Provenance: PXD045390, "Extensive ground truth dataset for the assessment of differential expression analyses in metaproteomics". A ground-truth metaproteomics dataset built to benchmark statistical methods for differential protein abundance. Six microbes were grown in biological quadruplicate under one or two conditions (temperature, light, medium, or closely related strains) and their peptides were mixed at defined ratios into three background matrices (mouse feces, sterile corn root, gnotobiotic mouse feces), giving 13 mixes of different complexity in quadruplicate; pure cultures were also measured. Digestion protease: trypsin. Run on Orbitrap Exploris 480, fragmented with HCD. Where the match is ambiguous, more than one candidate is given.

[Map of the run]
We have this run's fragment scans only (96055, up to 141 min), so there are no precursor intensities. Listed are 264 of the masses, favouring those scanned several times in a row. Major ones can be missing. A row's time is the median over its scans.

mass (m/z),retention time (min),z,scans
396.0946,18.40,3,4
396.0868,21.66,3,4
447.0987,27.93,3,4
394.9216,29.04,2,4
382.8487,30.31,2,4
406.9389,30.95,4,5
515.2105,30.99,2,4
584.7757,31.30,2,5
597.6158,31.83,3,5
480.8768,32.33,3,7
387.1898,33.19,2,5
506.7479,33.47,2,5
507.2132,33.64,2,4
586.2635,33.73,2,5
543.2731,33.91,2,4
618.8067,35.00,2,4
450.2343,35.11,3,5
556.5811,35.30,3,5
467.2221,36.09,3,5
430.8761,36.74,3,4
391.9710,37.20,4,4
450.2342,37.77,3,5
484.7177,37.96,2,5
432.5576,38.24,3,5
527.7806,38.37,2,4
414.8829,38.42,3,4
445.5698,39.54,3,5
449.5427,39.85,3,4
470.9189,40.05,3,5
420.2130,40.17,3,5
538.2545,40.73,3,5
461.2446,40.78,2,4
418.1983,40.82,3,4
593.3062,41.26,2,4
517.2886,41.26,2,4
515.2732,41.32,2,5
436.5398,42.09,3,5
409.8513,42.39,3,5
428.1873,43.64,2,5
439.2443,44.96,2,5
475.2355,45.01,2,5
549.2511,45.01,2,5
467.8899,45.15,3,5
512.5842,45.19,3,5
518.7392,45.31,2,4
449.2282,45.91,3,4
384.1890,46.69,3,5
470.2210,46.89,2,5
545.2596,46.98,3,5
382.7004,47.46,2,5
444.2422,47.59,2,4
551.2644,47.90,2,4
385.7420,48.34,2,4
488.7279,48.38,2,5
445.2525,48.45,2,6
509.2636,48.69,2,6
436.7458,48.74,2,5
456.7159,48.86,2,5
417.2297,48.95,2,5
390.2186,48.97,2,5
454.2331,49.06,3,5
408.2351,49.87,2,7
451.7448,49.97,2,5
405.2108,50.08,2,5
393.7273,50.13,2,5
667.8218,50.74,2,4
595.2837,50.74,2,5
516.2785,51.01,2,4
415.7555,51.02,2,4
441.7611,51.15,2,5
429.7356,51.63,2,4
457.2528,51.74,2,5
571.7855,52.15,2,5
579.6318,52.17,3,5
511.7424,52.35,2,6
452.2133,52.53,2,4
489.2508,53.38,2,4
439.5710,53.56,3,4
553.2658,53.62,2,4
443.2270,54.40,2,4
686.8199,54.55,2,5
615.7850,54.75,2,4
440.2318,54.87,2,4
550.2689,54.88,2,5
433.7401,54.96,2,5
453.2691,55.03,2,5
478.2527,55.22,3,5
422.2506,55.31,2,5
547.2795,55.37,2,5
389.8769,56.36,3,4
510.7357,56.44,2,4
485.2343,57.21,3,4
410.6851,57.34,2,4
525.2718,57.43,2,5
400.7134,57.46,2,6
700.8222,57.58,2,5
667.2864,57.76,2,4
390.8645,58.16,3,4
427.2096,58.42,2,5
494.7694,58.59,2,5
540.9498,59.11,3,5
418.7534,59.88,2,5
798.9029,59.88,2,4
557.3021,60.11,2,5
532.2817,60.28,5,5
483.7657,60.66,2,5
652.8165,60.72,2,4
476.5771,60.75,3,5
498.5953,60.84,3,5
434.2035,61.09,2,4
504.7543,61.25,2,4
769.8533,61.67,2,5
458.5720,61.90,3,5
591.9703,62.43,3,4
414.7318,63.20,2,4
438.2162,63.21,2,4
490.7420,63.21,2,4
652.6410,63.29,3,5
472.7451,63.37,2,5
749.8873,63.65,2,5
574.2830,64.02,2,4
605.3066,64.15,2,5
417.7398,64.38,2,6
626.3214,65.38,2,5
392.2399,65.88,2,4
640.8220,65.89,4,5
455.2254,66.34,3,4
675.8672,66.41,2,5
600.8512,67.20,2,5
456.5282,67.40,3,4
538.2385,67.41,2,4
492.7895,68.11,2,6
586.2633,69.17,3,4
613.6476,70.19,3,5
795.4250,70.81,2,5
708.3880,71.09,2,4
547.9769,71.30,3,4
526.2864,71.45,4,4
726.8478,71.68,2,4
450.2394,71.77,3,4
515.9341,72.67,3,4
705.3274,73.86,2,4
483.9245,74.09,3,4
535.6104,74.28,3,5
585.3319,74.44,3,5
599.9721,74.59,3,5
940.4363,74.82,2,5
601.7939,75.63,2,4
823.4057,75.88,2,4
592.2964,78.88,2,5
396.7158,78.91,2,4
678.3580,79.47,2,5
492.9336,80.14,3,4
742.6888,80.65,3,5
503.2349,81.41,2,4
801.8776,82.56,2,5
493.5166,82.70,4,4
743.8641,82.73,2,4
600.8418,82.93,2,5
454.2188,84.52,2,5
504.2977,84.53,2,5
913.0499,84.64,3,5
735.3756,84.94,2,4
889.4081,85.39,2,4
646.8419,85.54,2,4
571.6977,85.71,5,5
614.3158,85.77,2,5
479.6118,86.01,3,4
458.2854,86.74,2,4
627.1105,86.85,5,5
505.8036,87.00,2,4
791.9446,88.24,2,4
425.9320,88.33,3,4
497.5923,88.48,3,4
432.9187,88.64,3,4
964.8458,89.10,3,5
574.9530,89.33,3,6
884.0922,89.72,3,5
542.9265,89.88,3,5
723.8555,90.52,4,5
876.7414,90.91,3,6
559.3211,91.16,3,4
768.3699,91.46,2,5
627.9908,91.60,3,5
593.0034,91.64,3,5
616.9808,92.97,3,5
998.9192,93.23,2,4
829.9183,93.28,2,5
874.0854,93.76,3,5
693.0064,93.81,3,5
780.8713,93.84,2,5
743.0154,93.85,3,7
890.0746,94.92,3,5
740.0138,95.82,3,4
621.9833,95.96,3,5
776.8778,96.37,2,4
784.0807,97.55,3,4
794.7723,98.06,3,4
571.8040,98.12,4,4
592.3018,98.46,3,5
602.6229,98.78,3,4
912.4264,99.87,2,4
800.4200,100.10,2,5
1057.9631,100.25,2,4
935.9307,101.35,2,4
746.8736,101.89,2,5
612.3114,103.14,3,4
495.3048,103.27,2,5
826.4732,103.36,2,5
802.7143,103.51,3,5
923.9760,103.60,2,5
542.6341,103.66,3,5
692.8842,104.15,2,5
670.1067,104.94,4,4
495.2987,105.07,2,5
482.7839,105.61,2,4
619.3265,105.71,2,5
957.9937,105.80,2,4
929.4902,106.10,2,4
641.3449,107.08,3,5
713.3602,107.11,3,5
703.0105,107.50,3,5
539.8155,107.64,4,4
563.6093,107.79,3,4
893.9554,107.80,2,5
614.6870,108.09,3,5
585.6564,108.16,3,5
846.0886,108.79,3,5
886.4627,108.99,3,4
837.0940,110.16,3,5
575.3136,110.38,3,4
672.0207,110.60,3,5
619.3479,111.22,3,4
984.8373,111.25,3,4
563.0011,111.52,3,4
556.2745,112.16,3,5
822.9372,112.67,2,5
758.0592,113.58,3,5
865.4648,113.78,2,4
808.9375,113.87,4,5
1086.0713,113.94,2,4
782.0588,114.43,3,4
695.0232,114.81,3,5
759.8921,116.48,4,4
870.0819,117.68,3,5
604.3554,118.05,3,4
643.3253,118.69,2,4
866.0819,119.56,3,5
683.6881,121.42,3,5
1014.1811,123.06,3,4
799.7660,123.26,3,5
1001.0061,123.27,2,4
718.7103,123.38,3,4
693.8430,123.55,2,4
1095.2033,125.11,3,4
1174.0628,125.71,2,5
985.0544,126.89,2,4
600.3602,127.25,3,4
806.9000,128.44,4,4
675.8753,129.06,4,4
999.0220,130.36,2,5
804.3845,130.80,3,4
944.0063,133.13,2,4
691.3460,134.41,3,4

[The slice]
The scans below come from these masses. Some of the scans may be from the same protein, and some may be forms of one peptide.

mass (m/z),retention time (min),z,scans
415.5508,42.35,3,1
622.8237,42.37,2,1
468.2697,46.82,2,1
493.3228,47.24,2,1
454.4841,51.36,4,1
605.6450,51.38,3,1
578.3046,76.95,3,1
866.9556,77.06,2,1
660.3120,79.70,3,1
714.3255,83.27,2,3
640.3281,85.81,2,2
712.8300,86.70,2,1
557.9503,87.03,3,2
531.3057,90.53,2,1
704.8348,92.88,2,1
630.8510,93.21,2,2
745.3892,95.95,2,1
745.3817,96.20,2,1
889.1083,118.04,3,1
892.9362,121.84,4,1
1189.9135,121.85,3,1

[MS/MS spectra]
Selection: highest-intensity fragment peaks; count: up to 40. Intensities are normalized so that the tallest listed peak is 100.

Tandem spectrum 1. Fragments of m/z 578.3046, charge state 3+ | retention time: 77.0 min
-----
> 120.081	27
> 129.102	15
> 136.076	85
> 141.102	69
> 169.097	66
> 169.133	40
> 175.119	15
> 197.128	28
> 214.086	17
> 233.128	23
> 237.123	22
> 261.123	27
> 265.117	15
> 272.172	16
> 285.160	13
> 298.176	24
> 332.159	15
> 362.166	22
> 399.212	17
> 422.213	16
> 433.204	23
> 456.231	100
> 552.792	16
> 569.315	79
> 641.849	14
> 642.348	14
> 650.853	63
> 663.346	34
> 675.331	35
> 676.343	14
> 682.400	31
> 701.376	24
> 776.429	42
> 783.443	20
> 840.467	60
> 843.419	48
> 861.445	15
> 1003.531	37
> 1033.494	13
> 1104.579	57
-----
Best match: APYTPVTYGTLIGHSR
How sure: confident, 99%
Explained peaks:
-----
> 120.081	27 = unknown
> 129.102	15 = unknown
> 136.076	85 = immonium Y
> 141.102	69 = a_2
> 169.097	66 = b_2
> 169.133	40 = int(PV-CO)
> 175.119	15 = y_1
> 197.128	28 = int(PV)
> 214.086	17 = unknown
> 233.128	23 = int(PY-CO)
> 237.123	22 = int(YT-CO)
> 261.123	27 = int(PY)
> 265.117	15 = int(YT)
> 272.172	16 = unknown
> 285.160	13 = y_5++
> 298.176	24 = int(TPV)
> 332.159	15 = b_3
> 362.166	22 = unknown
> 399.212	17 = y_3
> 422.213	16 = unknown
> 433.204	23 = b_4
> 456.231	100 = y_4
> 552.792	16 = y_10++
> 569.315	79 = y_5
> 641.849	14 = y_12-H2O++
> 642.348	14 = y_12-H2O++ isotope
> 650.853	63 = y_12++
> 663.346	34 = unknown
> 675.331	35 = unknown
> 676.343	14 = unknown
> 682.400	31 = y_6
> 701.376	24 = y_13++
> 776.429	42 = unknown
> 783.443	20 = y_7
> 840.467	60 = y_8
> 843.419	48 = unknown
> 861.445	15 = unknown
> 1003.531	37 = y_9
> 1033.494	13 = b_10-H2O
> 1104.579	57 = y_10
-----
Looks chimeric with: HSVEPILLPAPTSQKD [z=3] - b_6 (663.346); y_6 (675.331); b_7 (776.429); y_8 (843.419)

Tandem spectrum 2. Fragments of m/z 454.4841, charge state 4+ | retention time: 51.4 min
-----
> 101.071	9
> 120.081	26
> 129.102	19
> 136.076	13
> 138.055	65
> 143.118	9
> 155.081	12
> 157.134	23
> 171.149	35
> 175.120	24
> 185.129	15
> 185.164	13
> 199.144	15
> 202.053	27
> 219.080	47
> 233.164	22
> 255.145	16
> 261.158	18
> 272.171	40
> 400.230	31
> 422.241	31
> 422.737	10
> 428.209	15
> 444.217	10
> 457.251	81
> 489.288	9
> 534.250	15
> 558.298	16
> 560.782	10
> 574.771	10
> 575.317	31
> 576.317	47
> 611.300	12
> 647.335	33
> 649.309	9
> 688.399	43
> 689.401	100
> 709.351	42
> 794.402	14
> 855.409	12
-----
Best match: LADDRFHVTTTTGGAPR
How sure: fairly confident, 90%
Explained peaks:
-----
> 101.071	9 = unknown
> 120.081	26 = immonium F
> 129.102	19 = unknown
> 136.076	13 = unknown
> 138.055	65 = unknown
> 143.118	9 = unknown
> 155.081	12 = unknown
> 157.134	23 = a_2
> 171.149	35 = unknown
> 175.120	24 = y_1
> 185.129	15 = b_2
> 185.164	13 = unknown
> 199.144	15 = unknown
> 202.053	27 = unknown
> 219.080	47 = unknown
> 233.164	22 = unknown
> 255.145	16 = y_2-NH3
> 261.158	18 = unknown
> 272.171	40 = y_2
> 400.230	31 = y_4
> 422.241	31 = unknown
> 422.737	10 = unknown
> 428.209	15 = b_7++
> 444.217	10 = unknown
> 457.251	81 = y_5
> 489.288	9 = unknown
> 534.250	15 = unknown
> 558.298	16 = y_6
> 560.782	10 = unknown
> 574.771	10 = unknown
> 575.317	31 = unknown
> 576.317	47 = unknown
> 611.300	12 = unknown
> 647.335	33 = unknown
> 649.309	9 = unknown
> 688.399	43 = unknown
> 689.401	100 = unknown
> 709.351	42 = unknown
> 794.402	14 = unknown
> 855.409	12 = b_7
-----

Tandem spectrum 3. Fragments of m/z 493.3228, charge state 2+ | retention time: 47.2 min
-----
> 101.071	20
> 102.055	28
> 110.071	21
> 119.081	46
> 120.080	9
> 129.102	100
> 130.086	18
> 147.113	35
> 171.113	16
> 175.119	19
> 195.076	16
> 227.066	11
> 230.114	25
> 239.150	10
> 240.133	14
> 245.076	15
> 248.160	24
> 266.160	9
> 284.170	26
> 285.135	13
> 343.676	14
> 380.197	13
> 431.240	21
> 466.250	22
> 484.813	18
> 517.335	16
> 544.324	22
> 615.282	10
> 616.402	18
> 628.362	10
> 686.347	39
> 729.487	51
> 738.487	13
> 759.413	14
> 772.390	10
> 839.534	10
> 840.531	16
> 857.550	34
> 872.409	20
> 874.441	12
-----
Best match: KQLVGLVTK
How sure: confident, 99%
Explained peaks:
-----
> 101.071	20 = immonium Q
> 102.055	28 = unknown
> 110.071	21 = unknown
> 119.081	46 = unknown
> 120.080	9 = unknown
> 129.102	100 = y_1-H2O
> 130.086	18 = y_1-NH3
> 147.113	35 = y_1
> 171.113	16 = unknown
> 175.119	19 = unknown
> 195.076	16 = unknown
> 227.066	11 = unknown
> 230.114	25 = unknown
> 239.150	10 = b_2-H2O
> 240.133	14 = b_2-NH3
> 245.076	15 = unknown
> 248.160	24 = y_2
> 266.160	9 = unknown
> 284.170	26 = unknown
> 285.135	13 = unknown
> 343.676	14 = unknown
> 380.197	13 = unknown
> 431.240	21 = unknown
> 466.250	22 = unknown
> 484.813	18 = precursor-NH3++
> 517.335	16 = y_5
> 544.324	22 = unknown
> 615.282	10 = unknown
> 616.402	18 = y_6
> 628.362	10 = unknown
> 686.347	39 = unknown
> 729.487	51 = y_7
> 738.487	13 = b_7
> 759.413	14 = unknown
> 772.390	10 = unknown
> 839.534	10 = b_8
> 840.531	16 = unknown
> 857.550	34 = y_8
> 872.409	20 = unknown
> 874.441	12 = unknown
-----
Looks chimeric with: TQEDEDSQLFHK [z=3] - b_2 (230.114); y_2 (284.170); y_3 (431.240); y_4 (544.324); y_6 (759.413); y_7 (874.441)

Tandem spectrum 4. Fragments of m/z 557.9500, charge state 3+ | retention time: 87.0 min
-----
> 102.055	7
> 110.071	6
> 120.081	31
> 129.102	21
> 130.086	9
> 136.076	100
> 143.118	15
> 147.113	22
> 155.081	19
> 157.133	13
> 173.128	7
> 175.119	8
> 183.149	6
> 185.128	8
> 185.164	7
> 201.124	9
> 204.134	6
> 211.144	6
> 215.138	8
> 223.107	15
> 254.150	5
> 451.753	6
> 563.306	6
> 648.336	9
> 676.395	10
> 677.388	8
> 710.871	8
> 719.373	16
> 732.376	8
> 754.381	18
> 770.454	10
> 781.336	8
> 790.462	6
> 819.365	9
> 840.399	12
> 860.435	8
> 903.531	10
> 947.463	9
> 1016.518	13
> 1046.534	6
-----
Best match: LSNM(+15.99)HGLAIAAEMLGK
How sure: fairly confident, 90%
Explained peaks:
-----
> 102.055	7 = immonium E
> 110.071	6 = immonium H
> 120.081	31 = unknown
> 129.102	21 = y_1-H2O
> 130.086	9 = y_1-NH3
> 136.076	100 = unknown
> 143.118	15 = unknown
> 147.113	22 = y_1
> 155.081	19 = unknown
> 157.133	13 = unknown
> 173.128	7 = a_2
> 175.119	8 = unknown
> 183.149	6 = unknown
> 185.128	8 = unknown
> 185.164	7 = unknown
> 201.124	9 = b_2
> 204.134	6 = y_2
> 211.144	6 = unknown
> 215.138	8 = unknown
> 223.107	15 = unknown
> 254.150	5 = unknown
> 451.753	6 = unknown
> 563.306	6 = unknown
> 648.336	9 = y_6
> 676.395	10 = unknown
> 677.388	8 = unknown
> 710.871	8 = unknown
> 719.373	16 = y_7
> 732.376	8 = unknown
> 754.381	18 = unknown
> 770.454	10 = unknown
> 781.336	8 = unknown
> 790.462	6 = unknown
> 819.365	9 = unknown
> 840.399	12 = b_8
> 860.435	8 = unknown
> 903.531	10 = unknown
> 947.463	9 = unknown
> 1016.518	13 = unknown
> 1046.534	6 = unknown
-----

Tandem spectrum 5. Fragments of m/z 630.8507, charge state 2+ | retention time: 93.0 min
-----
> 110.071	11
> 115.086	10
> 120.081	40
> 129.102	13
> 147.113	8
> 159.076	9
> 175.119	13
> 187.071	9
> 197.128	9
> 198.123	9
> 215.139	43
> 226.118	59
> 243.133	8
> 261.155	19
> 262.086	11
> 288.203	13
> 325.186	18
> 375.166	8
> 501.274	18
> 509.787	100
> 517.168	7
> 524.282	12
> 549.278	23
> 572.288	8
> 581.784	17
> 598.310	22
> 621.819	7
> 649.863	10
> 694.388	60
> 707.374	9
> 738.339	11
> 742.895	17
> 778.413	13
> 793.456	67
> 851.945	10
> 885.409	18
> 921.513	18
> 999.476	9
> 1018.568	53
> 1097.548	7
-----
Best match: EIPQVGLTTFR
How sure: confident, 99%
Explained peaks:
-----
> 110.071	11 = unknown
> 115.086	10 = unknown
> 120.081	40 = immonium F
> 129.102	13 = unknown
> 147.113	8 = unknown
> 159.076	9 = unknown
> 175.119	13 = y_1
> 187.071	9 = unknown
> 197.128	9 = unknown
> 198.123	9 = int(PQ-CO)
> 215.139	43 = a_2
> 226.118	59 = int(PQ)
> 243.133	8 = b_2
> 261.155	19 = unknown
> 262.086	11 = unknown
> 288.203	13 = unknown
> 325.186	18 = int(PQV)
> 375.166	8 = unknown
> 501.274	18 = y_9-NH3++
> 509.787	100 = y_9++
> 517.168	7 = unknown
> 524.282	12 = y_4
> 549.278	23 = unknown
> 572.288	8 = unknown
> 581.784	17 = unknown
> 598.310	22 = unknown
> 621.819	7 = unknown
> 649.863	10 = unknown
> 694.388	60 = y_6
> 707.374	9 = unknown
> 738.339	11 = unknown
> 742.895	17 = unknown
> 778.413	13 = unknown
> 793.456	67 = y_7
> 851.945	10 = unknown
> 885.409	18 = unknown
> 921.513	18 = y_8
> 999.476	9 = unknown
> 1018.568	53 = y_9
> 1097.548	7 = unknown
-----

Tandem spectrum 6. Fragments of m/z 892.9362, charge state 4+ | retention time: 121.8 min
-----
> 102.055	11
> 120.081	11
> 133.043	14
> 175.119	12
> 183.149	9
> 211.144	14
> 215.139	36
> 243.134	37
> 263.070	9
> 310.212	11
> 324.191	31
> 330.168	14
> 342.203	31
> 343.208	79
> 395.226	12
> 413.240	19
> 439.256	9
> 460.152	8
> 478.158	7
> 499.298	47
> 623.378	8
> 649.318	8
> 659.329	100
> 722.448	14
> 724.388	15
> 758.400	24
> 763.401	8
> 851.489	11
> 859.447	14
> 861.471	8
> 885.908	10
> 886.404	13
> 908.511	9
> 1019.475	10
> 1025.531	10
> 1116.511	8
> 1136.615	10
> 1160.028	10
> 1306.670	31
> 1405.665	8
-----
Best match: EIVAPLVEGLDLSNEAFPHMSVAEC(+57.02)TVC(+57.02)GVPAR picked at isotope +1
How sure: confident, 98%
Explained peaks:
-----
> 102.055	11 = a_1
> 120.081	11 = immonium F
> 133.043	14 = immonium C(cam)
> 175.119	12 = y_1
> 183.149	9 = int(PL-CO)
> 211.144	14 = int(PL)
> 215.139	36 = a_2
> 243.134	37 = b_2
> 263.070	9 = unknown
> 310.212	11 = int(PLV)
> 324.191	31 = b_3-H2O
> 330.168	14 = y_6++
> 342.203	31 = b_3
> 343.208	79 = y_3
> 395.226	12 = b_4-H2O
> 413.240	19 = b_4
> 439.256	9 = int(PLVE)
> 460.152	8 = unknown
> 478.158	7 = unknown
> 499.298	47 = y_5
> 623.378	8 = b_6
> 649.318	8 = unknown
> 659.329	100 = y_6
> 722.448	14 = b_7
> 724.388	15 = unknown
> 758.400	24 = y_7
> 763.401	8 = unknown
> 851.489	11 = b_8
> 859.447	14 = y_8
> 861.471	8 = unknown
> 885.908	10 = y_16++
> 886.404	13 = y_16++ isotope
> 908.511	9 = b_9
> 1019.475	10 = y_9
> 1025.531	10 = unknown
> 1116.511	8 = y_20++
> 1136.615	10 = b_11
> 1160.028	10 = y_21++
> 1306.670	31 = unknown
> 1405.665	8 = y_13
-----

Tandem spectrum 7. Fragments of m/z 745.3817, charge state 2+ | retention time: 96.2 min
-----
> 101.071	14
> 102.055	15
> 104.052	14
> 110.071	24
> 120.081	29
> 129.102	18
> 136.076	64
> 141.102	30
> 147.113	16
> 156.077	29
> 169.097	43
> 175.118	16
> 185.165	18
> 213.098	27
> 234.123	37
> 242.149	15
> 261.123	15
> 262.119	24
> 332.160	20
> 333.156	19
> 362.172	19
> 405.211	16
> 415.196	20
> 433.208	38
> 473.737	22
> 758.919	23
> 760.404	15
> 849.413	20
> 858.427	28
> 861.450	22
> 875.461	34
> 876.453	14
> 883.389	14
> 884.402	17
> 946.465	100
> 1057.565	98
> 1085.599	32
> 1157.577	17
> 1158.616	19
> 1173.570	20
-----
Against scan 1, this peptide measures about 243.14 Da lighter. Recurring here: that scan's b_2, b_3 and b_4. Moved by the same mass: that scan's y_9 to 760.404 (y_7 here), y_10 to 861.450 (y_8 here).
Best match: APYTPVTYGTLIGH
How sure: fairly confident, 90%
Explained peaks:
-----
> 101.071	14 = unknown
> 102.055	15 = unknown
> 104.052	14 = unknown
> 110.071	24 = immonium H
> 120.081	29 = unknown
> 129.102	18 = unknown
> 136.076	64 = immonium Y
> 141.102	30 = a_2
> 147.113	16 = unknown
> 156.077	29 = y_1
> 169.097	43 = b_2
> 175.118	16 = unknown
> 185.165	18 = unknown
> 213.098	27 = y_2
> 234.123	37 = unknown
> 242.149	15 = unknown
> 261.123	15 = int(PY)
> 262.119	24 = unknown
> 332.160	20 = b_3
> 333.156	19 = unknown
> 362.172	19 = int(PYT)
> 405.211	16 = a_4
> 415.196	20 = b_4-H2O
> 433.208	38 = b_4
> 473.737	22 = unknown
> 758.919	23 = unknown
> 760.404	15 = y_7
> 849.413	20 = unknown
> 858.427	28 = unknown
> 861.450	22 = y_8
> 875.461	34 = unknown
> 876.453	14 = unknown
> 883.389	14 = unknown
> 884.402	17 = unknown
> 946.465	100 = unknown
> 1057.565	98 = y_10
> 1085.599	32 = unknown
> 1157.577	17 = unknown
> 1158.616	19 = y_11
> 1173.570	20 = unknown
-----

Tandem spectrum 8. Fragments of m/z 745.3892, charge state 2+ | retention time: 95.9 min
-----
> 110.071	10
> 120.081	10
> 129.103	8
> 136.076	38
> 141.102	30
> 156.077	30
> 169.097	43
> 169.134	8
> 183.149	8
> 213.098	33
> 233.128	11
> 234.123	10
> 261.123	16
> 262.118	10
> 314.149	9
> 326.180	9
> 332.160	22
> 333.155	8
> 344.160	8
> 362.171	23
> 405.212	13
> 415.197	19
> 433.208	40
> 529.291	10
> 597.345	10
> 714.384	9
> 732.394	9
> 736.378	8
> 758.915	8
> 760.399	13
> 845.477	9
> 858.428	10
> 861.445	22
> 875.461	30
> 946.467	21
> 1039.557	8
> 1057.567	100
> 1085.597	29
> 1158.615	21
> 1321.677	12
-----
Same precursor as scan 7 and at about the same time. Shared peaks include that scan's b_3, b_4, y_1, y_2, y_7, y_8, y_10 and y_11.
Best match: APYTPVTYGTLIGH
How sure: confident, 99%
Explained peaks:
-----
> 110.071	10 = immonium H
> 120.081	10 = unknown
> 129.103	8 = unknown
> 136.076	38 = immonium Y
> 141.102	30 = a_2
> 156.077	30 = y_1
> 169.097	43 = b_2
> 169.134	8 = unknown
> 183.149	8 = unknown
> 213.098	33 = y_2
> 233.128	11 = int(PY-CO)
> 234.123	10 = unknown
> 261.123	16 = int(PY)
> 262.118	10 = unknown
> 314.149	9 = b_3-H2O
> 326.180	9 = y_3
> 332.160	22 = b_3
> 333.155	8 = unknown
> 344.160	8 = int(PYT-H2O)
> 362.171	23 = int(PYT)
> 405.212	13 = a_4
> 415.197	19 = b_4-H2O
> 433.208	40 = b_4
> 529.291	10 = y_10++
> 597.345	10 = unknown
> 714.384	9 = unknown
> 732.394	9 = unknown
> 736.378	8 = precursor-H2O++
> 758.915	8 = unknown
> 760.399	13 = y_7
> 845.477	9 = unknown
> 858.428	10 = unknown
> 861.445	22 = y_8
> 875.461	30 = unknown
> 946.467	21 = unknown
> 1039.557	8 = y_10-H2O
> 1057.567	100 = y_10
> 1085.597	29 = unknown
> 1158.615	21 = y_11
> 1321.677	12 = y_12
-----

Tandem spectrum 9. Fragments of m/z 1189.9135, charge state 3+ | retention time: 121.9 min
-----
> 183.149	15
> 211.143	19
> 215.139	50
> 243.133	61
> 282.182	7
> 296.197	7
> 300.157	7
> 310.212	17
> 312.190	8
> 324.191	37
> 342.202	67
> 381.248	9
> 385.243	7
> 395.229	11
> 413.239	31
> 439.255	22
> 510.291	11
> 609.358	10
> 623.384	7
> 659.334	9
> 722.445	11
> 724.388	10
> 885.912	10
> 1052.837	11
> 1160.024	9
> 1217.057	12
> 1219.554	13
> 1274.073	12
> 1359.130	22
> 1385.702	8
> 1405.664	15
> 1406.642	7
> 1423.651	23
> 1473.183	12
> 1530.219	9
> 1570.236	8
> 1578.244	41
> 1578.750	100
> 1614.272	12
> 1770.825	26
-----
Best match: EIVAPLVEGLDLSNEAFPHMSVAEC(+57.02)TVC(+57.02)GVPAR
How sure: fairly confident, 90%
Explained peaks:
-----
> 183.149	15 = int(PL-CO)
> 211.143	19 = int(PL)
> 215.139	50 = a_2
> 243.133	61 = b_2
> 282.182	7 = int(APL)
> 296.197	7 = unknown
> 300.157	7 = int(EGL)
> 310.212	17 = int(PLV)
> 312.190	8 = unknown
> 324.191	37 = b_3-H2O
> 342.202	67 = b_3
> 381.248	9 = int(IVAP)
> 385.243	7 = a_4
> 395.229	11 = b_4-H2O
> 413.239	31 = b_4
> 439.255	22 = int(PLVE)
> 510.291	11 = b_5
> 609.358	10 = int(PLVEGL)
> 623.384	7 = b_6
> 659.334	9 = y_6
> 722.445	11 = b_7
> 724.388	10 = unknown
> 885.912	10 = y_16++
> 1052.837	11 = unknown
> 1160.024	9 = y_21++
> 1217.057	12 = unknown
> 1219.554	13 = y_11
> 1274.073	12 = y_23++
> 1359.130	22 = y_25++
> 1385.702	8 = unknown
> 1405.664	15 = y_13
> 1406.642	7 = unknown
> 1423.651	23 = y_26++
> 1473.183	12 = y_27++
> 1530.219	9 = unknown
> 1570.236	8 = unknown
> 1578.244	41 = y_29++
> 1578.750	100 = y_29++ isotope
> 1614.272	12 = unknown
> 1770.825	26 = y_16
-----

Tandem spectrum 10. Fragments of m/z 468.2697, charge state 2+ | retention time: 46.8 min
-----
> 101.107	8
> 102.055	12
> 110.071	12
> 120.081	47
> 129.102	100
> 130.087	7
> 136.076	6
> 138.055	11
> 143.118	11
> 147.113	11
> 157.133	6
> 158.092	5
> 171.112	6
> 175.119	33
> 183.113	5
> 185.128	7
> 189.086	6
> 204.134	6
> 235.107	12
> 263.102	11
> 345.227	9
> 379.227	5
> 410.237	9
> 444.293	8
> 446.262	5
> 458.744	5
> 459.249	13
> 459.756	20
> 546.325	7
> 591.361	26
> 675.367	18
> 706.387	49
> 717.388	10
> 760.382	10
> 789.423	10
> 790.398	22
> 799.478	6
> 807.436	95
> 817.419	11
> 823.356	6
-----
Best match: KTDFVGIR
How sure: confident, 99%
Explained peaks:
-----
> 101.107	8 = a_1
> 102.055	12 = unknown
> 110.071	12 = unknown
> 120.081	47 = immonium F
> 129.102	100 = unknown
> 130.087	7 = unknown
> 136.076	6 = unknown
> 138.055	11 = unknown
> 143.118	11 = int(GI-CO)
> 147.113	11 = unknown
> 157.133	6 = unknown
> 158.092	5 = y_1-NH3
> 171.112	6 = int(GI)
> 175.119	33 = y_1
> 183.113	5 = unknown
> 185.128	7 = unknown
> 189.086	6 = unknown
> 204.134	6 = unknown
> 235.107	12 = int(DF-CO)
> 263.102	11 = int(DF)
> 345.227	9 = y_3
> 379.227	5 = unknown
> 410.237	9 = unknown
> 444.293	8 = y_4
> 446.262	5 = unknown
> 458.744	5 = unknown
> 459.249	13 = unknown
> 459.756	20 = precursor-NH3++
> 546.325	7 = unknown
> 591.361	26 = y_5
> 675.367	18 = unknown
> 706.387	49 = y_6
> 717.388	10 = unknown
> 760.382	10 = unknown
> 789.423	10 = y_7-H2O
> 790.398	22 = unknown
> 799.478	6 = unknown
> 807.436	95 = y_7
> 817.419	11 = unknown
> 823.356	6 = unknown
-----

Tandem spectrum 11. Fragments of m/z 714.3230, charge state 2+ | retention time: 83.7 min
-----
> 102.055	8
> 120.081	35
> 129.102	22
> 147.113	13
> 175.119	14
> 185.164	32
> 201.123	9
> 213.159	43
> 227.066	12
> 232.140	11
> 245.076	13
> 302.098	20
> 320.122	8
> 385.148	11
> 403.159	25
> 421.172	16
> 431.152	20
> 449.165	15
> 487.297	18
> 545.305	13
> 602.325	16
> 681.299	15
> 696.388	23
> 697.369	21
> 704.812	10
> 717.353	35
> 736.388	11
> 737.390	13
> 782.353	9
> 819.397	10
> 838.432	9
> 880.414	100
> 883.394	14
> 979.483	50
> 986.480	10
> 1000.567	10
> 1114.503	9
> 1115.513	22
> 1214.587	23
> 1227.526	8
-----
Best match: EDGFVYDDGVVGR
How sure: confident, 99%
Explained peaks:
-----
> 102.055	8 = a_1
> 120.081	35 = immonium F
> 129.102	22 = unknown
> 147.113	13 = unknown
> 175.119	14 = y_1
> 185.164	32 = unknown
> 201.123	9 = unknown
> 213.159	43 = unknown
> 227.066	12 = b_2-H2O
> 232.140	11 = y_2
> 245.076	13 = b_2
> 302.098	20 = b_3
> 320.122	8 = int(DGF)
> 385.148	11 = unknown
> 403.159	25 = unknown
> 421.172	16 = a_4
> 431.152	20 = b_4-H2O
> 449.165	15 = b_4
> 487.297	18 = y_5
> 545.305	13 = unknown
> 602.325	16 = y_6
> 681.299	15 = unknown
> 696.388	23 = unknown
> 697.369	21 = unknown
> 704.812	10 = unknown
> 717.353	35 = y_7
> 736.388	11 = unknown
> 737.390	13 = unknown
> 782.353	9 = unknown
> 819.397	10 = unknown
> 838.432	9 = unknown
> 880.414	100 = y_8
> 883.394	14 = unknown
> 979.483	50 = y_9
> 986.480	10 = unknown
> 1000.567	10 = unknown
> 1114.503	9 = unknown
> 1115.513	22 = unknown
> 1214.587	23 = unknown
> 1227.526	8 = unknown
-----

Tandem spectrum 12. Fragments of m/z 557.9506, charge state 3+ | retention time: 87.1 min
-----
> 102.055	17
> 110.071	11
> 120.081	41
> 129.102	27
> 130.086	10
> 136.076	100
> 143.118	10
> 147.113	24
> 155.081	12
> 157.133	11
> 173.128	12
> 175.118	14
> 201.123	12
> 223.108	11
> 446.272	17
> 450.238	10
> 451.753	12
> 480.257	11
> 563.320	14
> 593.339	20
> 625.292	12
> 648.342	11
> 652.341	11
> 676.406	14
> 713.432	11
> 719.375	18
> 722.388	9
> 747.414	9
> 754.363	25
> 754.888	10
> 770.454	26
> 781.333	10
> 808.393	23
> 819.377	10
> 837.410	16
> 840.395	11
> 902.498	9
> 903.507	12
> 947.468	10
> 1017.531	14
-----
The same precursor as scan 4 and at about the same time. Recurring here: that scan's b_2, b_8, y_1, y_6 and y_7.
Best match: LSNM(+15.99)HGLAIAAEMLGK
How sure: fairly confident, 90%
Explained peaks:
-----
> 102.055	17 = immonium E
> 110.071	11 = immonium H
> 120.081	41 = unknown
> 129.102	27 = y_1-H2O
> 130.086	10 = y_1-NH3
> 136.076	100 = unknown
> 143.118	10 = unknown
> 147.113	24 = y_1
> 155.081	12 = unknown
> 157.133	11 = unknown
> 173.128	12 = a_2
> 175.118	14 = unknown
> 201.123	12 = b_2
> 223.108	11 = unknown
> 446.272	17 = unknown
> 450.238	10 = unknown
> 451.753	12 = unknown
> 480.257	11 = unknown
> 563.320	14 = unknown
> 593.339	20 = unknown
> 625.292	12 = unknown
> 648.342	11 = y_6
> 652.341	11 = unknown
> 676.406	14 = unknown
> 713.432	11 = unknown
> 719.375	18 = y_7
> 722.388	9 = unknown
> 747.414	9 = unknown
> 754.363	25 = b_15-H2O++
> 754.888	10 = unknown
> 770.454	26 = unknown
> 781.333	10 = unknown
> 808.393	23 = unknown
> 819.377	10 = unknown
> 837.410	16 = unknown
> 840.395	11 = b_8
> 902.498	9 = unknown
> 903.507	12 = y_9
> 947.468	10 = unknown
> 1017.531	14 = unknown
-----

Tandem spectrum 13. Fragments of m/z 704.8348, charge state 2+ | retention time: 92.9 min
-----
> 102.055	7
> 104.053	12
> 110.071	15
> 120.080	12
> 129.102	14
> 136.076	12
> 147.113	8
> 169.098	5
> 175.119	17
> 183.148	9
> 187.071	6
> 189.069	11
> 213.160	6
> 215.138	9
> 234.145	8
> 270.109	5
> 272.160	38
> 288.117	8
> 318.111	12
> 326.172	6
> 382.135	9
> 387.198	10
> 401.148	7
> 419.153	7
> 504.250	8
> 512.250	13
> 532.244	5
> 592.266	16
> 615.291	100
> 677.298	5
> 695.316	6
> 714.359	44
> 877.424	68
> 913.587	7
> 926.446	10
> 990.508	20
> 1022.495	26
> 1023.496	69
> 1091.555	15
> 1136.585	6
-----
Best match: MGETLYVPMPDR
How sure: confident, 99%
Explained peaks:
-----
> 102.055	7 = immonium E
> 104.053	12 = immonium M
> 110.071	15 = unknown
> 120.080	12 = unknown
> 129.102	14 = unknown
> 136.076	12 = immonium Y
> 147.113	8 = unknown
> 169.098	5 = unknown
> 175.119	17 = y_1
> 183.148	9 = unknown
> 187.071	6 = int(GE)
> 189.069	11 = b_2
> 213.160	6 = unknown
> 215.138	9 = int(TL)
> 234.145	8 = unknown
> 270.109	5 = int(GET-H2O)
> 272.160	38 = unknown
> 288.117	8 = int(GET)
> 318.111	12 = b_3
> 326.172	6 = unknown
> 382.135	9 = unknown
> 387.198	10 = y_3
> 401.148	7 = b_4-H2O
> 419.153	7 = unknown
> 504.250	8 = a_5
> 512.250	13 = unknown
> 532.244	5 = b_5
> 592.266	16 = unknown
> 615.291	100 = y_5
> 677.298	5 = b_6-H2O
> 695.316	6 = unknown
> 714.359	44 = y_6
> 877.424	68 = y_7
> 913.587	7 = unknown
> 926.446	10 = unknown
> 990.508	20 = y_8
> 1022.495	26 = unknown
> 1023.496	69 = unknown
> 1091.555	15 = y_9
> 1136.585	6 = unknown
-----

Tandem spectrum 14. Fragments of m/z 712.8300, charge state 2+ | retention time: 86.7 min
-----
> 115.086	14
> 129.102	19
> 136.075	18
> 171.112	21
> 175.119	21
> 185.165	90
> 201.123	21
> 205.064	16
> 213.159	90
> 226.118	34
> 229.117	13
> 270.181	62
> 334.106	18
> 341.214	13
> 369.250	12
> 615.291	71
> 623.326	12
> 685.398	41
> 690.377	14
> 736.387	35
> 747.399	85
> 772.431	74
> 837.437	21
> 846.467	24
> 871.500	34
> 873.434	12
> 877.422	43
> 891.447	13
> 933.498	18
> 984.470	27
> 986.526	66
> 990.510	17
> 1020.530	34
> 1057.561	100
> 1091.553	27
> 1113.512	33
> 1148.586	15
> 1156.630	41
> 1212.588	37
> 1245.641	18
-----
Against scan 13, the neutral mass is about 15.99 Da heavier. The peaks in common include scan 13's y_1, y_5, y_7, y_8 and y_9. Moved by the same mass: scan 13's b_2 to 205.064, b_3 to 334.106.
Best match: M(+15.99)GETLYVPMPDR
How sure: confident, 98%
Explained peaks:
-----
> 115.086	14 = unknown
> 129.102	19 = unknown
> 136.075	18 = immonium Y
> 171.112	21 = unknown
> 175.119	21 = y_1
> 185.165	90 = unknown
> 201.123	21 = unknown
> 205.064	16 = b_2
> 213.159	90 = unknown
> 226.118	34 = unknown
> 229.117	13 = unknown
> 270.181	62 = unknown
> 334.106	18 = b_3
> 341.214	13 = unknown
> 369.250	12 = unknown
> 615.291	71 = y_5
> 623.326	12 = unknown
> 685.398	41 = unknown
> 690.377	14 = unknown
> 736.387	35 = unknown
> 747.399	85 = unknown
> 772.431	74 = unknown
> 837.437	21 = unknown
> 846.467	24 = unknown
> 871.500	34 = unknown
> 873.434	12 = unknown
> 877.422	43 = y_7
> 891.447	13 = unknown
> 933.498	18 = unknown
> 984.470	27 = unknown
> 986.526	66 = unknown
> 990.510	17 = y_8
> 1020.530	34 = unknown
> 1057.561	100 = unknown
> 1091.553	27 = y_9
> 1113.512	33 = unknown
> 1148.586	15 = unknown
> 1156.630	41 = unknown
> 1212.588	37 = unknown
> 1245.641	18 = unknown
-----

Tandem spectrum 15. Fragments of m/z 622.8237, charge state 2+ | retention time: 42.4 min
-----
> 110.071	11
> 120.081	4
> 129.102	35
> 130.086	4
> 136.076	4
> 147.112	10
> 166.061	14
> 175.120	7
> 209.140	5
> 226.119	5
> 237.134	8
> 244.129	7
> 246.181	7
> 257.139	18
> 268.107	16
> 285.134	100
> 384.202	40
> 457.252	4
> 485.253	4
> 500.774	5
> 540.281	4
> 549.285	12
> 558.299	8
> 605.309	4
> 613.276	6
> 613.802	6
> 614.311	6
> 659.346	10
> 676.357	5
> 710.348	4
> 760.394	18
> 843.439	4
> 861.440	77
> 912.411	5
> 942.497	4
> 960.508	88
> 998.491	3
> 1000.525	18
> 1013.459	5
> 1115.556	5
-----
Compared with scan 2, this peptide measures about 570.27 Da lighter. Recurring here: that scan's y_1, y_5 and y_6. Shifted by that mass: that scan's b_7 to 285.134 (b_2 here).
Best match: FHVTTTTGGAPR
How sure: confident, 99%
Explained peaks:
-----
> 110.071	11 = immonium H
> 120.081	4 = immonium F
> 129.102	35 = unknown
> 130.086	4 = unknown
> 136.076	4 = unknown
> 147.112	10 = unknown
> 166.061	14 = unknown
> 175.120	7 = y_1
> 209.140	5 = int(HV-CO)
> 226.119	5 = int(GAP)
> 237.134	8 = int(HV)
> 244.129	7 = unknown
> 246.181	7 = unknown
> 257.139	18 = a_2
> 268.107	16 = unknown
> 285.134	100 = b_2
> 384.202	40 = b_3
> 457.252	4 = y_5
> 485.253	4 = b_4
> 500.774	5 = unknown
> 540.281	4 = unknown
> 549.285	12 = y_11++
> 558.299	8 = y_6
> 605.309	4 = unknown
> 613.276	6 = unknown
> 613.802	6 = unknown
> 614.311	6 = precursor-NH3++
> 659.346	10 = y_7
> 676.357	5 = unknown
> 710.348	4 = unknown
> 760.394	18 = y_8
> 843.439	4 = unknown
> 861.440	77 = y_9
> 912.411	5 = unknown
> 942.497	4 = y_10-H2O
> 960.508	88 = y_10
> 998.491	3 = unknown
> 1000.525	18 = unknown
> 1013.459	5 = unknown
> 1115.556	5 = unknown
-----

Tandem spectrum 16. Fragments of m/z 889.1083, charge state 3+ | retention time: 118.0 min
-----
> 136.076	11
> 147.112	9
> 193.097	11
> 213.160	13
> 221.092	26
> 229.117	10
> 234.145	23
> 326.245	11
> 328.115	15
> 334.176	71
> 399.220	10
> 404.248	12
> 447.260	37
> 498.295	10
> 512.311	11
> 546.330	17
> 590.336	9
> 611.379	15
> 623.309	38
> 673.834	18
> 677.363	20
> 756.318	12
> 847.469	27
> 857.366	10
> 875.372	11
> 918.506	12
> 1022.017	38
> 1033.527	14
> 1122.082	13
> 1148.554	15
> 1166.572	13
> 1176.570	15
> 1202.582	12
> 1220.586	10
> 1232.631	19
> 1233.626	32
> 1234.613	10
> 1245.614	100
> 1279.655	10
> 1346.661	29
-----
Best match: GYIIVGQDTDGTVTPDDAGLSWAVSK
How sure: confident, 99%
Explained peaks:
-----
> 136.076	11 = immonium Y
> 147.112	9 = y_1
> 193.097	11 = a_2
> 213.160	13 = int(IV)
> 221.092	26 = b_2
> 229.117	10 = unknown
> 234.145	23 = y_2
> 326.245	11 = int(IIV)
> 328.115	15 = int(PDD)
> 334.176	71 = b_3
> 399.220	10 = unknown
> 404.248	12 = y_4
> 447.260	37 = b_4
> 498.295	10 = unknown
> 512.311	11 = unknown
> 546.330	17 = b_5
> 590.336	9 = y_5
> 611.379	15 = unknown
> 623.309	38 = y_12++
> 673.834	18 = y_13++
> 677.363	20 = y_6
> 756.318	12 = unknown
> 847.469	27 = y_8
> 857.366	10 = unknown
> 875.372	11 = unknown
> 918.506	12 = y_9
> 1022.017	38 = unknown
> 1033.527	14 = y_10
> 1122.082	13 = unknown
> 1148.554	15 = y_11
> 1166.572	13 = y_23++
> 1176.570	15 = unknown
> 1202.582	12 = b_12-H2O
> 1220.586	10 = b_12
> 1232.631	19 = unknown
> 1233.626	32 = unknown
> 1234.613	10 = unknown
> 1245.614	100 = y_12
> 1279.655	10 = unknown
> 1346.661	29 = y_13
-----

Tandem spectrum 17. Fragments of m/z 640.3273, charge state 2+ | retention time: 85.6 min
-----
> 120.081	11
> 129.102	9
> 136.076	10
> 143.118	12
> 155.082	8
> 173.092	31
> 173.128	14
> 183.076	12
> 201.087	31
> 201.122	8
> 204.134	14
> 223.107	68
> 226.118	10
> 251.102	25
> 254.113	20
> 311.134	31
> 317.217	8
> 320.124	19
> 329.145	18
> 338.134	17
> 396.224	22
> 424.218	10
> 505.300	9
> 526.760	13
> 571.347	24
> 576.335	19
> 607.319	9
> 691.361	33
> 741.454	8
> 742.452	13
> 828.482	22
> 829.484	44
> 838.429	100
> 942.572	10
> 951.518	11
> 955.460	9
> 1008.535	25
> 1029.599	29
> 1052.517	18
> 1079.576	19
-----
Best match: EAAGIFDASTLGK
How sure: confident, 99%
Explained peaks:
-----
> 120.081	11 = immonium F
> 129.102	9 = y_1-H2O
> 136.076	10 = unknown
> 143.118	12 = unknown
> 155.082	8 = unknown
> 173.092	31 = a_2
> 173.128	14 = unknown
> 183.076	12 = b_2-H2O
> 201.087	31 = b_2
> 201.122	8 = unknown
> 204.134	14 = y_2
> 223.107	68 = unknown
> 226.118	10 = unknown
> 251.102	25 = unknown
> 254.113	20 = b_3-H2O
> 311.134	31 = b_4-H2O
> 317.217	8 = y_3
> 320.124	19 = unknown
> 329.145	18 = b_4
> 338.134	17 = unknown
> 396.224	22 = unknown
> 424.218	10 = b_5-H2O
> 505.300	9 = y_5
> 526.760	13 = unknown
> 571.347	24 = unknown
> 576.335	19 = y_6
> 607.319	9 = unknown
> 691.361	33 = y_7
> 741.454	8 = unknown
> 742.452	13 = unknown
> 828.482	22 = unknown
> 829.484	44 = unknown
> 838.429	100 = y_8
> 942.572	10 = unknown
> 951.518	11 = y_9
> 955.460	9 = unknown
> 1008.535	25 = y_10
> 1029.599	29 = unknown
> 1052.517	18 = unknown
> 1079.576	19 = y_11
-----
Looks chimeric with: SYSISGIPVVEK [z=2] - b_2 (251.102); b_3 (338.134); y_5 (571.347); y_7 (741.454); y_8 (828.482)

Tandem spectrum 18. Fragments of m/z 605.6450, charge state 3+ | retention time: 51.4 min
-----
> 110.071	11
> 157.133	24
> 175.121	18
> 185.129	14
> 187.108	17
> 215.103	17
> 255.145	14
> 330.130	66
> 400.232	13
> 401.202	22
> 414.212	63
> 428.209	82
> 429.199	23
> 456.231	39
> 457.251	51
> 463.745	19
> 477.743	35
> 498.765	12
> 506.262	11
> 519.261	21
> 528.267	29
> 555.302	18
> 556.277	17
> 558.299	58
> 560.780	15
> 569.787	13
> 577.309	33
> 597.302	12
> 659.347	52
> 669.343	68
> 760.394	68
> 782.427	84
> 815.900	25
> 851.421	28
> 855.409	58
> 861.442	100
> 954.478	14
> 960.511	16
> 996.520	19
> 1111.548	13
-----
The same neutral mass as scan 2, in a different charge state and at about the same time. Shared peaks include scan 2's b_2, b_7, b_7++, y_1, y_4, y_5 and y_6.
Best match: LADDRFHVTTTTGGAPR
How sure: confident, 99%
Explained peaks:
-----
> 110.071	11 = immonium H
> 157.133	24 = a_2
> 175.121	18 = y_1
> 185.129	14 = b_2
> 187.108	17 = unknown
> 215.103	17 = unknown
> 255.145	14 = y_2-NH3
> 330.130	66 = unknown
> 400.232	13 = y_4
> 401.202	22 = unknown
> 414.212	63 = unknown
> 428.209	82 = b_7++
> 429.199	23 = unknown
> 456.231	39 = unknown
> 457.251	51 = y_5
> 463.745	19 = unknown
> 477.743	35 = b_8++
> 498.765	12 = unknown
> 506.262	11 = unknown
> 519.261	21 = b_9-H2O++
> 528.267	29 = b_9++
> 555.302	18 = unknown
> 556.277	17 = unknown
> 558.299	58 = y_6
> 560.780	15 = unknown
> 569.787	13 = b_10-H2O++
> 577.309	33 = unknown
> 597.302	12 = unknown
> 659.347	52 = y_7
> 669.343	68 = unknown
> 760.394	68 = y_8
> 782.427	84 = unknown
> 815.900	25 = y_15++
> 851.421	28 = y_16++
> 855.409	58 = b_7
> 861.442	100 = y_9
> 954.478	14 = b_8
> 960.511	16 = y_10
> 996.520	19 = unknown
> 1111.548	13 = unknown
-----
Looks chimeric with: VDDVLNVSGHR [z=2] - b_2 (215.103); b_3 (330.130); b_4 (429.199); y_4 (456.231); y_5 (555.302); y_6 (669.343); y_7 (782.427); y_9 (996.520); y_10 (1111.548)

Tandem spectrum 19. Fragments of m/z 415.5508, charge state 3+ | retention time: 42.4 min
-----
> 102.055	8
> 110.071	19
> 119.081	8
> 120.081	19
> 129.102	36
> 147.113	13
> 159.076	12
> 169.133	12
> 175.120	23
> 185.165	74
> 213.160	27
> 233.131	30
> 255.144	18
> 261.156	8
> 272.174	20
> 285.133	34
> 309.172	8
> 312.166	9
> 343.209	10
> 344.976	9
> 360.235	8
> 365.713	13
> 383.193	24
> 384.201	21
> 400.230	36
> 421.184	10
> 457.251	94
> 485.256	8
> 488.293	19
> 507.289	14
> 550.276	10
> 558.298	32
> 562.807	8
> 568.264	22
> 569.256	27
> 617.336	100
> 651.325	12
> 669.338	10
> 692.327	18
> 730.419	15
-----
The same neutral mass as scan 15, at another charge and at about the same time. Shared peaks include that scan's b_2, b_3, b_4, y_1, y_5 and y_6.
Best match: FHVTTTTGGAPR
How sure: confident, 99%
Explained peaks:
-----
> 102.055	8 = unknown
> 110.071	19 = immonium H
> 119.081	8 = unknown
> 120.081	19 = immonium F
> 129.102	36 = unknown
> 147.113	13 = unknown
> 159.076	12 = unknown
> 169.133	12 = unknown
> 175.120	23 = y_1
> 185.165	74 = unknown
> 213.160	27 = unknown
> 233.131	30 = unknown
> 255.144	18 = y_2-NH3
> 261.156	8 = unknown
> 272.174	20 = y_2
> 285.133	34 = b_2
> 309.172	8 = unknown
> 312.166	9 = unknown
> 343.209	10 = y_3
> 344.976	9 = unknown
> 360.235	8 = unknown
> 365.713	13 = unknown
> 383.193	24 = unknown
> 384.201	21 = b_3
> 400.230	36 = y_4
> 421.184	10 = unknown
> 457.251	94 = y_5
> 485.256	8 = b_4
> 488.293	19 = unknown
> 507.289	14 = unknown
> 550.276	10 = unknown
> 558.298	32 = y_6
> 562.807	8 = unknown
> 568.264	22 = unknown
> 569.256	27 = unknown
> 617.336	100 = unknown
> 651.325	12 = unknown
> 669.338	10 = b_6-H2O
> 692.327	18 = unknown
> 730.419	15 = unknown
-----

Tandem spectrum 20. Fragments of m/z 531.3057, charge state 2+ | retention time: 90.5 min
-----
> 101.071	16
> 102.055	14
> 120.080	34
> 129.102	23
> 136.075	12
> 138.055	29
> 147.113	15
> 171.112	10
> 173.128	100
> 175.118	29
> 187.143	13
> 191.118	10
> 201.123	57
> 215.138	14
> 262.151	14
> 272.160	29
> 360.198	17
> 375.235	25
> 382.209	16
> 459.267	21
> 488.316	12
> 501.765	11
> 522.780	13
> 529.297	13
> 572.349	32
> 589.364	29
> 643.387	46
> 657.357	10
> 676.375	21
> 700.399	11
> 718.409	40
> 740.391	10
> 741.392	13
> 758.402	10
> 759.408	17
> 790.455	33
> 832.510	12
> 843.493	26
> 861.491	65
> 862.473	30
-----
Best match: SIAFALVAGGR
How sure: confident, 99%
Explained peaks:
-----
> 101.071	16 = unknown
> 102.055	14 = unknown
> 120.080	34 = immonium F
> 129.102	23 = unknown
> 136.075	12 = unknown
> 138.055	29 = unknown
> 147.113	15 = unknown
> 171.112	10 = int(VA)
> 173.128	100 = a_2
> 175.118	29 = y_1
> 187.143	13 = unknown
> 191.118	10 = unknown
> 201.123	57 = b_2
> 215.138	14 = unknown
> 262.151	14 = unknown
> 272.160	29 = b_3
> 360.198	17 = y_4
> 375.235	25 = unknown
> 382.209	16 = unknown
> 459.267	21 = y_5
> 488.316	12 = unknown
> 501.765	11 = unknown
> 522.780	13 = unknown
> 529.297	13 = unknown
> 572.349	32 = y_6
> 589.364	29 = unknown
> 643.387	46 = y_7
> 657.357	10 = unknown
> 676.375	21 = unknown
> 700.399	11 = unknown
> 718.409	40 = unknown
> 740.391	10 = unknown
> 741.392	13 = unknown
> 758.402	10 = unknown
> 759.408	17 = unknown
> 790.455	33 = y_8
> 832.510	12 = unknown
> 843.493	26 = unknown
> 861.491	65 = y_9
> 862.473	30 = unknown
-----
Looks chimeric with: KATEVQTLETLLSR [z=3] - y_2 (262.151); y_3 (375.235); y_4 (488.316); b_5 (529.297); y_5 (589.364); b_6 (657.357); y_6 (718.409); b_7 (758.402)

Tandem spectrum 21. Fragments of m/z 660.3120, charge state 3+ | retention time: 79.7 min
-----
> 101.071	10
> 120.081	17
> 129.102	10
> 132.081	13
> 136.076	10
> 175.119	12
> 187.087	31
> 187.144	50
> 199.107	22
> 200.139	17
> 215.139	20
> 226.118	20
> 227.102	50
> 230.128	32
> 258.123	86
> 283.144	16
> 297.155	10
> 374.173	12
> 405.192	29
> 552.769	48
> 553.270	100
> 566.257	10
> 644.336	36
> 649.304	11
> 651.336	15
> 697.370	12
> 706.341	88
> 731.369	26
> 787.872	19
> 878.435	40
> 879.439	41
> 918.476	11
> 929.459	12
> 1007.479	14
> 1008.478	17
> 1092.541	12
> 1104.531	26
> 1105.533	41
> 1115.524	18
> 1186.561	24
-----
Best match: AWFYPQAGETMHQAVSR
How sure: fairly confident, 95%
Explained peaks:
-----
> 101.071	10 = immonium Q
> 120.081	17 = immonium F
> 129.102	10 = unknown
> 132.081	13 = unknown
> 136.076	10 = immonium Y
> 175.119	12 = y_1
> 187.087	31 = unknown
> 187.144	50 = unknown
> 199.107	22 = unknown
> 200.139	17 = unknown
> 215.139	20 = unknown
> 226.118	20 = unknown
> 227.102	50 = unknown
> 230.128	32 = a_2
> 258.123	86 = b_2
> 283.144	16 = unknown
> 297.155	10 = int(PQA)
> 374.173	12 = unknown
> 405.192	29 = b_3
> 552.769	48 = unknown
> 553.270	100 = unknown
> 566.257	10 = unknown
> 644.336	36 = unknown
> 649.304	11 = y_12-NH3++
> 651.336	15 = unknown
> 697.370	12 = y_6
> 706.341	88 = y_13++
> 731.369	26 = unknown
> 787.872	19 = y_14++
> 878.435	40 = unknown
> 879.439	41 = unknown
> 918.476	11 = unknown
> 929.459	12 = y_8
> 1007.479	14 = unknown
> 1008.478	17 = unknown
> 1092.541	12 = unknown
> 1104.531	26 = unknown
> 1105.533	41 = unknown
> 1115.524	18 = y_10
> 1186.561	24 = y_11
-----

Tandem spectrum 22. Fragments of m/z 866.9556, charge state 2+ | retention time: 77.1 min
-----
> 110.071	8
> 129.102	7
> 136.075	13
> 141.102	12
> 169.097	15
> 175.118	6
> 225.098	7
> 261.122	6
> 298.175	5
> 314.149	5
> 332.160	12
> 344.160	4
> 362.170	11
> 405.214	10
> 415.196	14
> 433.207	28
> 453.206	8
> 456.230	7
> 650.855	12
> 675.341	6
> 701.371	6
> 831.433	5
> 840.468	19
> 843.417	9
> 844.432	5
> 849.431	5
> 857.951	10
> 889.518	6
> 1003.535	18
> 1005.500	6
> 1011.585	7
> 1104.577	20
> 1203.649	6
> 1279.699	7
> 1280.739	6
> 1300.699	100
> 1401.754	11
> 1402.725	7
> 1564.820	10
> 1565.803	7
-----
The same neutral mass as scan 1, in a different charge state and at about the same time. The peaks in common include scan 1's b_4, y_1, y_4, y_8, y_9, y_10, y_12++ and y_13++.
Best match: APYTPVTYGTLIGHSR
How sure: confident, 99%
Explained peaks:
-----
> 110.071	8 = immonium H
> 129.102	7 = unknown
> 136.075	13 = immonium Y
> 141.102	12 = a_2
> 169.097	15 = b_2
> 175.118	6 = y_1
> 225.098	7 = int(HS)
> 261.122	6 = int(PY)
> 298.175	5 = int(TPV)
> 314.149	5 = b_3-H2O
> 332.160	12 = b_3
> 344.160	4 = int(PYT-H2O)
> 362.170	11 = int(PYT)
> 405.214	10 = a_4
> 415.196	14 = b_4-H2O
> 433.207	28 = b_4
> 453.206	8 = unknown
> 456.230	7 = y_4
> 650.855	12 = y_12++
> 675.341	6 = unknown
> 701.371	6 = y_13++
> 831.433	5 = y_15++
> 840.468	19 = y_8
> 843.417	9 = unknown
> 844.432	5 = unknown
> 849.431	5 = unknown
> 857.951	10 = precursor-H2O++
> 889.518	6 = unknown
> 1003.535	18 = y_9
> 1005.500	6 = unknown
> 1011.585	7 = unknown
> 1104.577	20 = y_10
> 1203.649	6 = y_11
> 1279.699	7 = unknown
> 1280.739	6 = unknown
> 1300.699	100 = y_12
> 1401.754	11 = y_13
> 1402.725	7 = unknown
> 1564.820	10 = y_14
> 1565.803	7 = unknown
-----

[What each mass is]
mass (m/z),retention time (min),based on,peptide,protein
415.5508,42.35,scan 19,FHVTTTTGGAPR,soxA1
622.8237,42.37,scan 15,FHVTTTTGGAPR,soxA1
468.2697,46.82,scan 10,KTDFVGIR,soxA1
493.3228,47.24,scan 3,KQLVGLVTK,soxA1
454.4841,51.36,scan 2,LADDRFHVTTTTGGAPR,soxA1
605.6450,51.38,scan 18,LADDRFHVTTTTGGAPR,soxA1
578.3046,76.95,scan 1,APYTPVTYGTLIGHSR,soxA1
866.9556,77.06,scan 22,APYTPVTYGTLIGHSR,soxA1
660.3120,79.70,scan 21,AWFYPQAGETMHQAVSR,soxA1
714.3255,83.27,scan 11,EDGFVYDDGVVGR,soxA1
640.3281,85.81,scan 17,EAAGIFDASTLGK,soxA1
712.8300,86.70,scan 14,M(+15.99)GETLYVPMPDR,soxA1
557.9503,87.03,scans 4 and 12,LSNM(+15.99)HGLAIAAEMLGK,soxA1
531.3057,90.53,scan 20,SIAFALVAGGR,soxA1
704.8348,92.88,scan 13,MGETLYVPMPDR,soxA1
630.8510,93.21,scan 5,EIPQVGLTTFR,soxA1
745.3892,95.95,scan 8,APYTPVTYGTLIGH,soxA1
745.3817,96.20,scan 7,APYTPVTYGTLIGH,soxA1
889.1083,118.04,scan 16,GYIIVGQDTDGTVTPDDAGLSWAVSK,soxA1
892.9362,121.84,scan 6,EIVAPLVEGLDLSNEAFPHMSVAEC(+57.02)TVC(+57.02)GVPAR picked at isotope +1,soxA1
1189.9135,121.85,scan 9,EIVAPLVEGLDLSNEAFPHMSVAEC(+57.02)TVC(+57.02)GVPAR,soxA1

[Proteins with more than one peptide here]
- Scans 1, 2, 3, 4, 5, 6, 7, 8, 9, 10, 11, 12, 13, 14, 15, 16, 17, 18, 19, 20, 21 and 22: 15 peptides of Sarcosine oxidase alpha subunit (soxA1, Q1MBS1, Rhizobium johnstonii). These scans cover residues 559-601, 633-649, 656-668, 704-733, 772-804, 857-882, 884-891, 904-912, 952-962 and 965-976 of its 997 residues.